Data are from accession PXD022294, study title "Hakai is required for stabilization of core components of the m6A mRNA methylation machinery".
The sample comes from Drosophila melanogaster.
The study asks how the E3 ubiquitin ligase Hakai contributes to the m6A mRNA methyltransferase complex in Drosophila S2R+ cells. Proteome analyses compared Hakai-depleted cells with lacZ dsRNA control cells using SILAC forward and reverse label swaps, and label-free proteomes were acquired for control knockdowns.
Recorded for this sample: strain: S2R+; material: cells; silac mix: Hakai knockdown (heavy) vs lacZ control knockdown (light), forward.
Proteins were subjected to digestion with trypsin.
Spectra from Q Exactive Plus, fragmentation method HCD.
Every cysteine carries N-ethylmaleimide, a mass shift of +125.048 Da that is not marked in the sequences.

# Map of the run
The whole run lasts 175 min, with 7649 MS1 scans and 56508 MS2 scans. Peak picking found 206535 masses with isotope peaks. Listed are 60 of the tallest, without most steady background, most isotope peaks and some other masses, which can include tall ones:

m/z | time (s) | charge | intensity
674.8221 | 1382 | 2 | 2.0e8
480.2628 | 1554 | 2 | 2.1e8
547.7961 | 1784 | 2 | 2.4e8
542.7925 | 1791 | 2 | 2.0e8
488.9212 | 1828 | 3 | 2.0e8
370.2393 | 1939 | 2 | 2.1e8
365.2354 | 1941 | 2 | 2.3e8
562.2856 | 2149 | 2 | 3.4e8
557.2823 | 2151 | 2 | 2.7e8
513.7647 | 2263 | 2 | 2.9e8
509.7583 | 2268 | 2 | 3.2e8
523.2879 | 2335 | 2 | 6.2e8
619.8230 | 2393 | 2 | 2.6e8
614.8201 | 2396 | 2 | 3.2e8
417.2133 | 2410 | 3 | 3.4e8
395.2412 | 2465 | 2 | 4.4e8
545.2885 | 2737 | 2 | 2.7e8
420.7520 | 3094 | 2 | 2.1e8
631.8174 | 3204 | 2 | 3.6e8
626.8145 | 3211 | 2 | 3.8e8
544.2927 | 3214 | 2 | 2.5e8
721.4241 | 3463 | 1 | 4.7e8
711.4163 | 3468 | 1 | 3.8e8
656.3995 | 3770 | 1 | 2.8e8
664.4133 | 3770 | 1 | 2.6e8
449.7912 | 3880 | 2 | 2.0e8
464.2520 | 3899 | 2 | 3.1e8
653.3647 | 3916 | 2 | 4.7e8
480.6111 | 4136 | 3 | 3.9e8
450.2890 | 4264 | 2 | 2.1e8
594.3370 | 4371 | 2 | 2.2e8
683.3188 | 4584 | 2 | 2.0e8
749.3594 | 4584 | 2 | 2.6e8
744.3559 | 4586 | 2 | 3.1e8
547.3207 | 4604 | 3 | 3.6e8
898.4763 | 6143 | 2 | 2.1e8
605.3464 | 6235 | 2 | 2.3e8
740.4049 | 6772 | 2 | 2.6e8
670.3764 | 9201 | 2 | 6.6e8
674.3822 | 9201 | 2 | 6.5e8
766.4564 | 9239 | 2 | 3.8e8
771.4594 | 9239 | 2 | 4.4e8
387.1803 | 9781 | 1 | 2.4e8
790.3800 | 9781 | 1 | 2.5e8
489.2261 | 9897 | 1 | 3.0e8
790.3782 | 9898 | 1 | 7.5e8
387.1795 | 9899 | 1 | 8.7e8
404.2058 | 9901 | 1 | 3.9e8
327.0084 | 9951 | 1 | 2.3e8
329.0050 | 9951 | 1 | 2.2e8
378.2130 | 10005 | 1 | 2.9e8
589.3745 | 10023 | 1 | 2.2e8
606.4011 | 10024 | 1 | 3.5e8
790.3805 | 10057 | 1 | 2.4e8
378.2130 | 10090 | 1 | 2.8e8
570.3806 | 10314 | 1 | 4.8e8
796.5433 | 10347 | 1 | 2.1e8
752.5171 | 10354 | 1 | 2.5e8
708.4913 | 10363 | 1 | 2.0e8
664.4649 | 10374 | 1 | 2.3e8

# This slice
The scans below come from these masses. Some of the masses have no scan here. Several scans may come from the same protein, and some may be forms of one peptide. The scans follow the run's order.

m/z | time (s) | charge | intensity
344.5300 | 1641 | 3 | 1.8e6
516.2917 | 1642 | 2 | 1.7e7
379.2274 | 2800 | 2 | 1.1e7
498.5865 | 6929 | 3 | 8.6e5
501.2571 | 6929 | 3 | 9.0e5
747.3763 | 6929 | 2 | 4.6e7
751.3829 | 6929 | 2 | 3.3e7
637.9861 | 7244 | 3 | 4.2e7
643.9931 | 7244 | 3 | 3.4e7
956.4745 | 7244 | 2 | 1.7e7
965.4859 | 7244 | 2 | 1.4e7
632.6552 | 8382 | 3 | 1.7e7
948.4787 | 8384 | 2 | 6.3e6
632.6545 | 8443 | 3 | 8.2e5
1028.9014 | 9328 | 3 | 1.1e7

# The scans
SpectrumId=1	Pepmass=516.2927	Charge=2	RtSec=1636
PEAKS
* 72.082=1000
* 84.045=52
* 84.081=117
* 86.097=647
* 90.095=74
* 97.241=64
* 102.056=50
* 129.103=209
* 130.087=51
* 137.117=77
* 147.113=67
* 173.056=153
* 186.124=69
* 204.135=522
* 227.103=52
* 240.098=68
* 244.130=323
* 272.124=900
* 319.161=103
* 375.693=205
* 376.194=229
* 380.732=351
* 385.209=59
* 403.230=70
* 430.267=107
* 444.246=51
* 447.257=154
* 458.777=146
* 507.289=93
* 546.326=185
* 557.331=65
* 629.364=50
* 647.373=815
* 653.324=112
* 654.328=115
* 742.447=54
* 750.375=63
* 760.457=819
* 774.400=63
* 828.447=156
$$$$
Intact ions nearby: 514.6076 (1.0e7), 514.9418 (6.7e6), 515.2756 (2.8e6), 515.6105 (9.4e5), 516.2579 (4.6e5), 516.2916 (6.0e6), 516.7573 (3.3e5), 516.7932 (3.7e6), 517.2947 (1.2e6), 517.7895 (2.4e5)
Peptide: DGVITVKDGK
Assignment confidence: confident
From: Heat shock protein 60A (Hsp60A, O02649) (or a close relative)
Matched peaks: {"y1": 147.113, "y2": 204.135, "y3": 319.161, "y4": 447.257, "y5": 546.326, "y6": 647.373, "y7": 760.457, "y7^2": 380.732, "y8^2": 430.267, "y9^2": 458.777, "b2": 173.056, "b3": 272.124, "b4": 385.209, "b8": 828.447, "y1-18": 129.103, "y1-17": 130.087, "y2-18": 186.124, "y6-18": 629.364, "y7-18": 742.447, "a3": 244.130, "precursor-18^2": 507.289, "internal TVKD": 444.246, "Imm-V": 72.082, "Imm-K-17": 84.081, "Imm-L/I": 86.097}

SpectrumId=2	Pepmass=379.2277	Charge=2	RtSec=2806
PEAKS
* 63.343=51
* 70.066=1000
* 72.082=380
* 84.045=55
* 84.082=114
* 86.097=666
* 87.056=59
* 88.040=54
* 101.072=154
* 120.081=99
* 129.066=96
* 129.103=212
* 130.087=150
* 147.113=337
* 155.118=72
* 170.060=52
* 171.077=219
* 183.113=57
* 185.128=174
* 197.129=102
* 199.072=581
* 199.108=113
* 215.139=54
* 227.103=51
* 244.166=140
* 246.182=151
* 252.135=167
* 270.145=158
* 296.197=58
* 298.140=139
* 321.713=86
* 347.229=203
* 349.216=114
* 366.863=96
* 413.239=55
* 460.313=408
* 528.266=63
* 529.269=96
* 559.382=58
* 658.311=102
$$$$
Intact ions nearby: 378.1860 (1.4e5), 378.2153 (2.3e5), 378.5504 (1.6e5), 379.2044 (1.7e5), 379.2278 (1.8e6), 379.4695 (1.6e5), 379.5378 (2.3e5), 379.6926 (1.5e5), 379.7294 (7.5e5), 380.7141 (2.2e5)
Peptide: [Delta:H(2)C(2)]-DGVITVK
Assignment confidence: probable
From: Heat shock protein 60A (Hsp60A, O02649) (or a close relative)
Matched peaks: {"y1": 147.113, "y2": 246.182, "y3": 347.229, "y4": 460.313, "y5": 559.382, "b2": 199.072, "b3": 298.140, "y1-18": 129.103, "y1-17": 130.087, "a2": 171.077, "a3": 270.145, "internal IT-18": 197.129, "internal IT": 215.139, "Imm-V": 72.082, "Imm-K-17": 84.082, "Imm-L/I": 86.097, "Imm-D": 88.040}

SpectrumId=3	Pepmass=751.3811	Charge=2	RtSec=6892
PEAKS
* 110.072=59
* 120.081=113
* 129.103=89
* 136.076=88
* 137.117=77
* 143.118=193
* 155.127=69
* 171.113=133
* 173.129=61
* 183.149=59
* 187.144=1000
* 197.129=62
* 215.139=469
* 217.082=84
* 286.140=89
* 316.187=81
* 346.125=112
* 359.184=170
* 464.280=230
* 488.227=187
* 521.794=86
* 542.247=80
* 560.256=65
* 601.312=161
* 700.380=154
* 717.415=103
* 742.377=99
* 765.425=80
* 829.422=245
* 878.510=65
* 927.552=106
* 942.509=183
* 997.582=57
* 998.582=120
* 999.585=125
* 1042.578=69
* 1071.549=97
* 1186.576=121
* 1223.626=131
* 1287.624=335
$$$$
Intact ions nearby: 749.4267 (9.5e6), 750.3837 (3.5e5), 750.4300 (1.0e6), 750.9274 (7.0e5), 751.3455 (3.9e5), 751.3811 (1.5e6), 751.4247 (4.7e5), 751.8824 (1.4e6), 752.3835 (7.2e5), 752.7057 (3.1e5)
Peptide: TLTDELEVIEGM[Oxidation]K[Label:13C(6)15N(2)]
Assignment confidence: confident
From: Heat shock protein 60A (Hsp60A, O02649)
Matched peaks: {"y1": 155.127, "y3": 359.184, "y4": 488.227, "y5": 601.312, "y6": 700.380, "y7": 829.422, "y8": 942.509, "y9": 1071.549, "y10": 1186.576, "y11": 1287.624, "b2": 215.139, "b3": 316.187, "b5": 560.256, "y1-18": 137.117, "y7-64": 765.425, "y8-64": 878.510, "y11-64": 1223.626, "b2-18": 197.129, "b5-18": 542.247, "a2": 187.144, "precursor-18^2": 742.377, "internal TD": 217.082, "internal TDE": 346.125}

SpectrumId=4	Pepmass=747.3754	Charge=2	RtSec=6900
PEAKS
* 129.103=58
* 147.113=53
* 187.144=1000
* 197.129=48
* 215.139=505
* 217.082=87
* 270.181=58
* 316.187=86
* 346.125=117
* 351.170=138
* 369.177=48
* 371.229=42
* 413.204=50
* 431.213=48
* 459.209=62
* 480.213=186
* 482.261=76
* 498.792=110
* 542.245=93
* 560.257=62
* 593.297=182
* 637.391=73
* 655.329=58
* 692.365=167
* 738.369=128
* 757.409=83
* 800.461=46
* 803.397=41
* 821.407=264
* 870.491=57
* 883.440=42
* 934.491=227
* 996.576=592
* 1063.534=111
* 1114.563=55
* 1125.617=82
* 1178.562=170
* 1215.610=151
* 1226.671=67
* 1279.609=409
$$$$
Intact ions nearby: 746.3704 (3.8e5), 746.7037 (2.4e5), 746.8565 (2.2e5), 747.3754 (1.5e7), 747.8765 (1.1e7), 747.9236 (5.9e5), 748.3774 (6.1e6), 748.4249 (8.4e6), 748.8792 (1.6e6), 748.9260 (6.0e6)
Compared with scan 3, the neutral mass is about 8.01 Da lighter. The peaks in common include that scan's b2, b3 and b5. Moved by the same mass: that scan's y1 to 147.113, y3 to 351.170, y4 to 480.213, y5 to 593.297, y6 to 692.365.
Peptide: TLTDELEVIEGM[Oxidation]K
Assignment confidence: confident
From: Heat shock protein 60A (Hsp60A, O02649)
Matched peaks: {"y1": 147.113, "y3": 351.170, "y4": 480.213, "y5": 593.297, "y6": 692.365, "y7": 821.407, "y8": 934.491, "y9": 1063.534, "y10": 1178.562, "y11": 1279.609, "b2": 215.139, "b3": 316.187, "b4": 431.213, "b5": 560.257, "y1-18": 129.103, "y7-64": 757.409, "y7-18": 803.397, "y8-64": 870.491, "y10-64": 1114.563, "y11-64": 1215.610, "b2-18": 197.129, "b4-18": 413.204, "b5-18": 542.245, "b6-18": 655.329, "b8-18": 883.440, "a2": 187.144, "precursor-18^2": 738.369, "internal TD": 217.082, "internal TDE": 346.125, "internal LTDE": 459.209}

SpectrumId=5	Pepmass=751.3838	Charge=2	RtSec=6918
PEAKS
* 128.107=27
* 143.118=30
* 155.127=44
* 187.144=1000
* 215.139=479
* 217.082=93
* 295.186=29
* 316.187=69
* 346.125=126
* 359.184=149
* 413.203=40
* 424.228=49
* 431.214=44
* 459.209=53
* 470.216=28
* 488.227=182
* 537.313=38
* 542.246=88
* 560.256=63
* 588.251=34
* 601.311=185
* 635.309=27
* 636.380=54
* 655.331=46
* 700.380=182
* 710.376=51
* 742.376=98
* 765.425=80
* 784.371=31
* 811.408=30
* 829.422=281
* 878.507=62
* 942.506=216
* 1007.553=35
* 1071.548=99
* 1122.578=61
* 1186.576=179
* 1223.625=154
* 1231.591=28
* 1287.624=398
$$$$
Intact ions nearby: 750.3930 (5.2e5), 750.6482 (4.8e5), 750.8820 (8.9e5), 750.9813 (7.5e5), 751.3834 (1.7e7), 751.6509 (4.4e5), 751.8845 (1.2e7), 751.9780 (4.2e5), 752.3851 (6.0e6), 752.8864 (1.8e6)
The same precursor as scan 3 and at about the same time. The peaks in common include that scan's y4, y5, y6, y7, y8, y9, y10 and y11.
Peptide: TLTDELEVIEGM[Oxidation]K[Label:13C(6)15N(2)]
Assignment confidence: confident
From: Heat shock protein 60A (Hsp60A, O02649)
Matched peaks: {"y1": 155.127, "y3": 359.184, "y4": 488.227, "y5": 601.311, "y6": 700.380, "y7": 829.422, "y8": 942.506, "y9": 1071.548, "y10": 1186.576, "y11": 1287.624, "b2": 215.139, "b3": 316.187, "b4": 431.214, "b5": 560.256, "y3-64": 295.186, "y4-64": 424.228, "y4-18": 470.216, "y5-64": 537.313, "y6-64": 636.380, "y7-64": 765.425, "y7-18": 811.408, "y8-64": 878.507, "y9-64": 1007.553, "y10-64": 1122.578, "y11-64": 1223.625, "y11-18^2": 635.309, "b4-18": 413.203, "b5-18": 542.246, "b6-18": 655.331, "b7-18": 784.371, "a2": 187.144, "precursor-18^2": 742.376, "internal TD": 217.082, "internal TDE": 346.125, "internal LTDE": 459.209}

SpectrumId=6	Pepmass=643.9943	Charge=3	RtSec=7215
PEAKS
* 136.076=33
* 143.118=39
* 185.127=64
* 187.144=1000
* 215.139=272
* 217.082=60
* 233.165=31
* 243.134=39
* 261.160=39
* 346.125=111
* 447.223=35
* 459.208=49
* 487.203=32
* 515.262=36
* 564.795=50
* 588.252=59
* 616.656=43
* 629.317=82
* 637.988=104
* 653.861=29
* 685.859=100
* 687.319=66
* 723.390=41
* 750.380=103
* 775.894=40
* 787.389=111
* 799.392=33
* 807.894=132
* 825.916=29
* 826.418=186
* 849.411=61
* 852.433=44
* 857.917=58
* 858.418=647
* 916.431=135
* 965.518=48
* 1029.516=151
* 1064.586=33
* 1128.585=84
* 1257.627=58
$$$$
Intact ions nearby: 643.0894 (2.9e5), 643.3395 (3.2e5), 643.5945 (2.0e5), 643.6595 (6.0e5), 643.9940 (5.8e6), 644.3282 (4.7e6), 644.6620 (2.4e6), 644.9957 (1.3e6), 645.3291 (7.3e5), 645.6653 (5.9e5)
Relative to scan 5, the neutral mass is about 428.21 Da heavier. Shared peaks include scan 5's b2. Shifted by that mass: that scan's y3 to 787.389 (y6 here), y4 to 916.431 (y7 here), y5 to 1029.516 (y8 here), y6 to 1128.585 (y9 here), y7 to 1257.627 (y10 here).
Peptide: TLTDELEVIEGM[Oxidation]K[Label:13C(6)15N(2)]FDR[Label:13C(6)15N(4)]
Assignment confidence: confident
From: Heat shock protein 60A (Hsp60A, O02649)
Matched peaks: {"y1": 185.127, "y3": 447.223, "y6": 787.389, "y7": 916.431, "y8": 1029.516, "y8^2": 515.262, "y9": 1128.585, "y9^2": 564.795, "y10": 1257.627, "y10^2": 629.317, "y11^2": 685.859, "y12^2": 750.380, "y13^2": 807.894, "y14^2": 858.418, "b2": 215.139, "y6-64": 723.390, "y7-64": 852.433, "y8-64": 965.518, "y9-64": 1064.586, "y11-64^2": 653.861, "y13-64^2": 775.894, "y14-64^2": 826.418, "y14-18^2": 849.411, "a2": 187.144, "precursor-18^3": 637.988, "internal TD": 217.082, "internal EL": 243.134, "internal TDE": 346.125, "internal LTDE": 459.208, "internal DELE": 487.203}

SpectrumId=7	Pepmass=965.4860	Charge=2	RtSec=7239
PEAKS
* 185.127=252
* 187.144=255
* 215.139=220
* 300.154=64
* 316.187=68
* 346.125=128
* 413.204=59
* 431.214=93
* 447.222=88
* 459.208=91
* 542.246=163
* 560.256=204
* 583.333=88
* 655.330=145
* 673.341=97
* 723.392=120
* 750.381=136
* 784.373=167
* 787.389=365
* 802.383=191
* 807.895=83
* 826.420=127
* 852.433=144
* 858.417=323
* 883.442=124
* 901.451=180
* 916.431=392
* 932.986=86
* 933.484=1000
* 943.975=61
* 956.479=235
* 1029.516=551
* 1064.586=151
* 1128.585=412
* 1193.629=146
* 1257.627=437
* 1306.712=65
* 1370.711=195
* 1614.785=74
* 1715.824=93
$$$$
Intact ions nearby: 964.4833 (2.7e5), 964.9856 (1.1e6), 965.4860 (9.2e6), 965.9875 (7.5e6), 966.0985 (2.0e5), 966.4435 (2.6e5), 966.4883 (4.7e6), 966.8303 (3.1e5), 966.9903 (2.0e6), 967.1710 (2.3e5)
Same neutral mass as scan 6, in a different charge state and at about the same time. Shared peaks include that scan's y6, y7, y8, y9, y10, y12^2, y13^2 and y14^2.
Peptide: TLTDELEVIEGM[Oxidation]K[Label:13C(6)15N(2)]FDR[Label:13C(6)15N(4)]
Assignment confidence: confident
From: Heat shock protein 60A (Hsp60A, O02649)
Matched peaks: {"y1": 185.127, "y2": 300.154, "y3": 447.222, "y4": 583.333, "y6": 787.389, "y7": 916.431, "y8": 1029.516, "y9": 1128.585, "y10": 1257.627, "y11": 1370.711, "y12^2": 750.381, "y13": 1614.785, "y13^2": 807.895, "y14": 1715.824, "y14^2": 858.417, "b2": 215.139, "b3": 316.187, "b4": 431.214, "b5": 560.256, "b6": 673.341, "b7": 802.383, "b8": 901.451, "y6-64": 723.392, "y7-64": 852.433, "y9-64": 1064.586, "y10-64": 1193.629, "y11-64": 1306.712, "y14-64^2": 826.420, "b4-18": 413.204, "b5-18": 542.246, "b6-18": 655.330, "b7-18": 784.373, "b8-18": 883.442, "a2": 187.144, "precursor-64^2": 933.484, "precursor-18^2": 956.479, "internal TDE": 346.125, "internal LTDE": 459.208}

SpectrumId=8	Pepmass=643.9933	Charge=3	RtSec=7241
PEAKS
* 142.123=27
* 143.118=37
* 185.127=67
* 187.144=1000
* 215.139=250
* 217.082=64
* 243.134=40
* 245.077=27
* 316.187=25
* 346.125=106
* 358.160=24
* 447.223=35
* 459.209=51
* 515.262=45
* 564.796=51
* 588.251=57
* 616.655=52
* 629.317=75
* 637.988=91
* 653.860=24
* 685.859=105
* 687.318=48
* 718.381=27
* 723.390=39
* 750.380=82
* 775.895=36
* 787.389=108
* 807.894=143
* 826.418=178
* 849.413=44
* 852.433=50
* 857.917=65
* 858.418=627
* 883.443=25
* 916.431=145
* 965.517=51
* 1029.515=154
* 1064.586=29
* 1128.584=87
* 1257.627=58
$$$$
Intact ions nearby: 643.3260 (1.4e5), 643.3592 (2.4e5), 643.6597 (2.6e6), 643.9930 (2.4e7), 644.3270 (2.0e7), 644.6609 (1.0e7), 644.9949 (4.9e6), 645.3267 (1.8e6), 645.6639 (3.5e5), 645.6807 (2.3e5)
Same neutral mass as scan 7, in a different charge state and at about the same time. Recurring here: that scan's y6, y7, y8, y9, y10, y12^2, y13^2 and y14^2.
Peptide: TLTDELEVIEGM[Oxidation]K[Label:13C(6)15N(2)]FDR[Label:13C(6)15N(4)]
Assignment confidence: confident
From: Heat shock protein 60A (Hsp60A, O02649)
Matched peaks: {"y1": 185.127, "y3": 447.223, "y6": 787.389, "y7": 916.431, "y8": 1029.515, "y8^2": 515.262, "y9": 1128.584, "y9^2": 564.796, "y10": 1257.627, "y10^2": 629.317, "y11^2": 685.859, "y12^2": 750.380, "y13^2": 807.894, "y14^2": 858.418, "b2": 215.139, "b3": 316.187, "y6-64": 723.390, "y7-64": 852.433, "y8-64": 965.517, "y9-64": 1064.586, "y11-64^2": 653.860, "y12-64^2": 718.381, "y13-64^2": 775.895, "y14-64^2": 826.418, "y14-18^2": 849.413, "b8-18": 883.443, "a2": 187.144, "precursor-18^3": 637.988, "internal TD": 217.082, "internal EL": 243.134, "internal DE": 245.077, "internal TDE": 346.125, "internal DEL": 358.160, "internal LTDE": 459.209}

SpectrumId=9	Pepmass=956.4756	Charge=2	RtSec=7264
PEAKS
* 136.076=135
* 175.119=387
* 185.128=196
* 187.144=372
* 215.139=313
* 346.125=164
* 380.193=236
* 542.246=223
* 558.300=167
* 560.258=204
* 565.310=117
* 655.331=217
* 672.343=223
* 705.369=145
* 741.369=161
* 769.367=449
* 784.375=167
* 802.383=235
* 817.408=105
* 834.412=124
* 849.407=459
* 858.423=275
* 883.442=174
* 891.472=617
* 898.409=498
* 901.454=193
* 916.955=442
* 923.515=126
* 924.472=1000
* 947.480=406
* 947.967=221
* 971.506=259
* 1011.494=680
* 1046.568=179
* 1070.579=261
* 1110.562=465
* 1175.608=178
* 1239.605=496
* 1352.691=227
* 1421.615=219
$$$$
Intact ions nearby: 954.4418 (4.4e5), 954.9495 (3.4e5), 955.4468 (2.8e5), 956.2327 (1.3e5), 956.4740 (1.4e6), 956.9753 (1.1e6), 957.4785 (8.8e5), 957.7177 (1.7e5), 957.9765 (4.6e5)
Against scan 4, this peptide measures about 418.20 Da heavier. Shared peaks include scan 4's b2 and b5. Moved by the same mass: that scan's y1 to 565.310 (y4 here), y3 to 769.367 (y6 here), y4 to 898.409 (y7 here), y5 to 1011.494 (y8 here), y6 to 1110.562 (y9 here).
Peptide: TLTDELEVIEGM[Oxidation]KFDR
Assignment confidence: confident
From: Heat shock protein 60A (Hsp60A, O02649)
Matched peaks: {"y1": 175.119, "y4": 565.310, "y6": 769.367, "y7": 898.409, "y8": 1011.494, "y9": 1110.562, "y10": 1239.605, "y11": 1352.691, "y12^2": 741.369, "y14^2": 849.407, "b2": 215.139, "b5": 560.258, "b7": 802.383, "b8": 901.454, "y6-64": 705.369, "y7-64": 834.412, "y9-64": 1046.568, "y10-64": 1175.608, "y14-64^2": 817.408, "b5-18": 542.246, "b6-18": 655.331, "b7-18": 784.375, "b8-18": 883.442, "a2": 187.144, "precursor-64^2": 924.472, "precursor-17^2": 947.967, "internal TDE": 346.125}

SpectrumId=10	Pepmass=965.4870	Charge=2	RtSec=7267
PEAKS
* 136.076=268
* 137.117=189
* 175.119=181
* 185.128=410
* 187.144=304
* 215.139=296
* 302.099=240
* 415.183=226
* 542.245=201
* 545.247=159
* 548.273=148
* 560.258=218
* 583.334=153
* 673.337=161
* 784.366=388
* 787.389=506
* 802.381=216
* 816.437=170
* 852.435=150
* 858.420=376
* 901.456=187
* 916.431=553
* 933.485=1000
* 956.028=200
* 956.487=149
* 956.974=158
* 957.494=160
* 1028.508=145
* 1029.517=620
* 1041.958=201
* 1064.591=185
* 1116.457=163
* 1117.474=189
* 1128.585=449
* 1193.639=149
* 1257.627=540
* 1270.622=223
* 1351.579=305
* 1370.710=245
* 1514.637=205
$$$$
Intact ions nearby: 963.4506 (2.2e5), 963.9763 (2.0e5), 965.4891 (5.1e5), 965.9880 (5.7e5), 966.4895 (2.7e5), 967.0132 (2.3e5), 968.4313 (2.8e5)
Same neutral mass as scan 8, in a different charge state and at about the same time. Shared peaks include scan 8's b2, y1, y6, y7, y8, y9, y10 and y14^2.
Peptide: TLTDELEVIEGM[Oxidation]K[Label:13C(6)15N(2)]FDR[Label:13C(6)15N(4)]
Assignment confidence: confident
From: Heat shock protein 60A (Hsp60A, O02649)
Matched peaks: {"y1": 185.128, "y4": 583.334, "y6": 787.389, "y7": 916.431, "y8": 1029.517, "y9": 1128.585, "y10": 1257.627, "y11": 1370.710, "y14^2": 858.420, "b2": 215.139, "b5": 560.258, "b6": 673.337, "b7": 802.381, "b8": 901.456, "y7-64": 852.435, "y9-64": 1064.591, "b5-18": 542.245, "b7-18": 784.366, "a2": 187.144, "precursor-64^2": 933.485, "precursor-18^2": 956.487, "precursor-17^2": 956.974}

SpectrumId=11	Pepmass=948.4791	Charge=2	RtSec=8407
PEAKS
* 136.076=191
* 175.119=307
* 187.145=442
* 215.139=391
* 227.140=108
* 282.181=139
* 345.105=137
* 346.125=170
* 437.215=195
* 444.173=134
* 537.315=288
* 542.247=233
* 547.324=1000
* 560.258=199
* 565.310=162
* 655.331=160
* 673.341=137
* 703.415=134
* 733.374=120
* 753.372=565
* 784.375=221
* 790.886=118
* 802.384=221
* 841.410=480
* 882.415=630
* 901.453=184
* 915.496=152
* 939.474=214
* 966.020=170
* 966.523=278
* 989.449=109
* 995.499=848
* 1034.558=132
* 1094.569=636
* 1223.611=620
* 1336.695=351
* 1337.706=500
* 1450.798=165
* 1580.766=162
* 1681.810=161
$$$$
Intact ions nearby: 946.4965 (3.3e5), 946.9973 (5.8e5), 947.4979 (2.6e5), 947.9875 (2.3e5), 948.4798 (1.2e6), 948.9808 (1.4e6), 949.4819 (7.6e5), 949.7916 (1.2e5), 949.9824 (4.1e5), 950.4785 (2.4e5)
Against scan 9, the neutral mass is about 15.99 Da lighter. Recurring here: scan 9's b2, b5, b7, b8, y1 and y4. Moved by the same mass: scan 9's y6 to 753.372, y7 to 882.415, y8 to 995.499, y9 to 1094.569, y10 to 1223.611.
Peptide: TLTDELEVIEGMKFDR
Assignment confidence: confident
From: Heat shock protein 60A (Hsp60A, O02649)
Matched peaks: {"y1": 175.119, "y3": 437.215, "y4": 565.310, "y6": 753.372, "y7": 882.415, "y8": 995.499, "y9": 1094.569, "y10": 1223.611, "y11": 1336.695, "y12^2": 733.374, "y13": 1580.766, "y13^2": 790.886, "y14": 1681.810, "y14^2": 841.410, "b2": 215.139, "b5": 560.258, "b6": 673.341, "b7": 802.384, "b8": 901.453, "b5-18": 542.247, "b6-18": 655.331, "b7-18": 784.375, "a2": 187.145, "precursor-18^2": 939.474, "internal TDE": 346.125, "y11 13C": 1337.706}

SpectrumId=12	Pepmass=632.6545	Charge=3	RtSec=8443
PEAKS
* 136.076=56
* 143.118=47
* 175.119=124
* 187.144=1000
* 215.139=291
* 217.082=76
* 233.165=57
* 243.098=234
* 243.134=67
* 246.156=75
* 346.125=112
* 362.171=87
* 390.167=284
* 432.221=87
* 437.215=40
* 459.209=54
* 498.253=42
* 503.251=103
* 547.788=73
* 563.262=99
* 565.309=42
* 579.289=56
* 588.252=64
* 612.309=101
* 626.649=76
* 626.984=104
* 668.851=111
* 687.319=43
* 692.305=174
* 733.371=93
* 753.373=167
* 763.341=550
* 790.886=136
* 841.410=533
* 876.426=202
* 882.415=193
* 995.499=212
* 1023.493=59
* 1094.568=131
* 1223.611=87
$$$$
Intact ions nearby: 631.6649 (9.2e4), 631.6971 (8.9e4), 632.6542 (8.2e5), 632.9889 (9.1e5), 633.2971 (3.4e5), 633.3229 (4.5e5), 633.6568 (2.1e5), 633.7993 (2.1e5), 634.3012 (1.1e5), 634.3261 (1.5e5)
Same neutral mass as scan 11, at another charge. The peaks in common include that scan's y6, y7, y8, y9, y10, y12^2, y13^2 and y14^2.
Peptide: TLTDELEVIEGMKFDR
Assignment confidence: confident
From: Heat shock protein 60A (Hsp60A, O02649)
Matched peaks: {"y1": 175.119, "y3": 437.215, "y4": 565.309, "y6": 753.373, "y7": 882.415, "y8": 995.499, "y8^2": 498.253, "y9": 1094.568, "y9^2": 547.788, "y10": 1223.611, "y10^2": 612.309, "y11^2": 668.851, "y12^2": 733.371, "y13^2": 790.886, "y14^2": 841.410, "b2": 215.139, "a2": 187.144, "precursor-18^3": 626.649, "precursor-17^3": 626.984, "internal TD": 217.082, "internal EL": 243.134, "internal TDE": 346.125, "internal LTDE": 459.209}

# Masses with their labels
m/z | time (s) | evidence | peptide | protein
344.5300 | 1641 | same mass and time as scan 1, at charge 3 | DGVITVKDGK | Hsp60A (or a close relative)
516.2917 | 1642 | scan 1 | DGVITVKDGK | Hsp60A (or a close relative)
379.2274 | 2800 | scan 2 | [Delta:H(2)C(2)]-DGVITVK | Hsp60A (or a close relative)
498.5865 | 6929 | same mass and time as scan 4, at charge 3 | TLTDELEVIEGM[Oxidation]K | Hsp60A
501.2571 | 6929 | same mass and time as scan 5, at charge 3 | TLTDELEVIEGM[Oxidation]K[Label:13C(6)15N(2)] | Hsp60A
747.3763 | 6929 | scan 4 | TLTDELEVIEGM[Oxidation]K | Hsp60A
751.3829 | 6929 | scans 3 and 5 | TLTDELEVIEGM[Oxidation]K[Label:13C(6)15N(2)] | Hsp60A
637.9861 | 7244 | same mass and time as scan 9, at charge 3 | TLTDELEVIEGM[Oxidation]KFDR | Hsp60A
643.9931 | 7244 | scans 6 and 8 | TLTDELEVIEGM[Oxidation]K[Label:13C(6)15N(2)]FDR[Label:13C(6)15N(4)] | Hsp60A
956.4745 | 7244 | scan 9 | TLTDELEVIEGM[Oxidation]KFDR | Hsp60A
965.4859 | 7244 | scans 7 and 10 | TLTDELEVIEGM[Oxidation]K[Label:13C(6)15N(2)]FDR[Label:13C(6)15N(4)] | Hsp60A
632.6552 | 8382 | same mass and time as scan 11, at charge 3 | TLTDELEVIEGMKFDR | Hsp60A
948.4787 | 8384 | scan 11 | TLTDELEVIEGMKFDR | Hsp60A
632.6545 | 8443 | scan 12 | TLTDELEVIEGMKFDR | Hsp60A
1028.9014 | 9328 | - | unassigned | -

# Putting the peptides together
- Scans 1, 2, 3, 4, 5, 6, 7, 8, 9, 10, 11 and 12: 4 peptides of Heat shock protein 60A (Hsp60A, O02649). These scans cover residues 192-217 of its 573 residues. 2 of the peptides could also come from a close relative.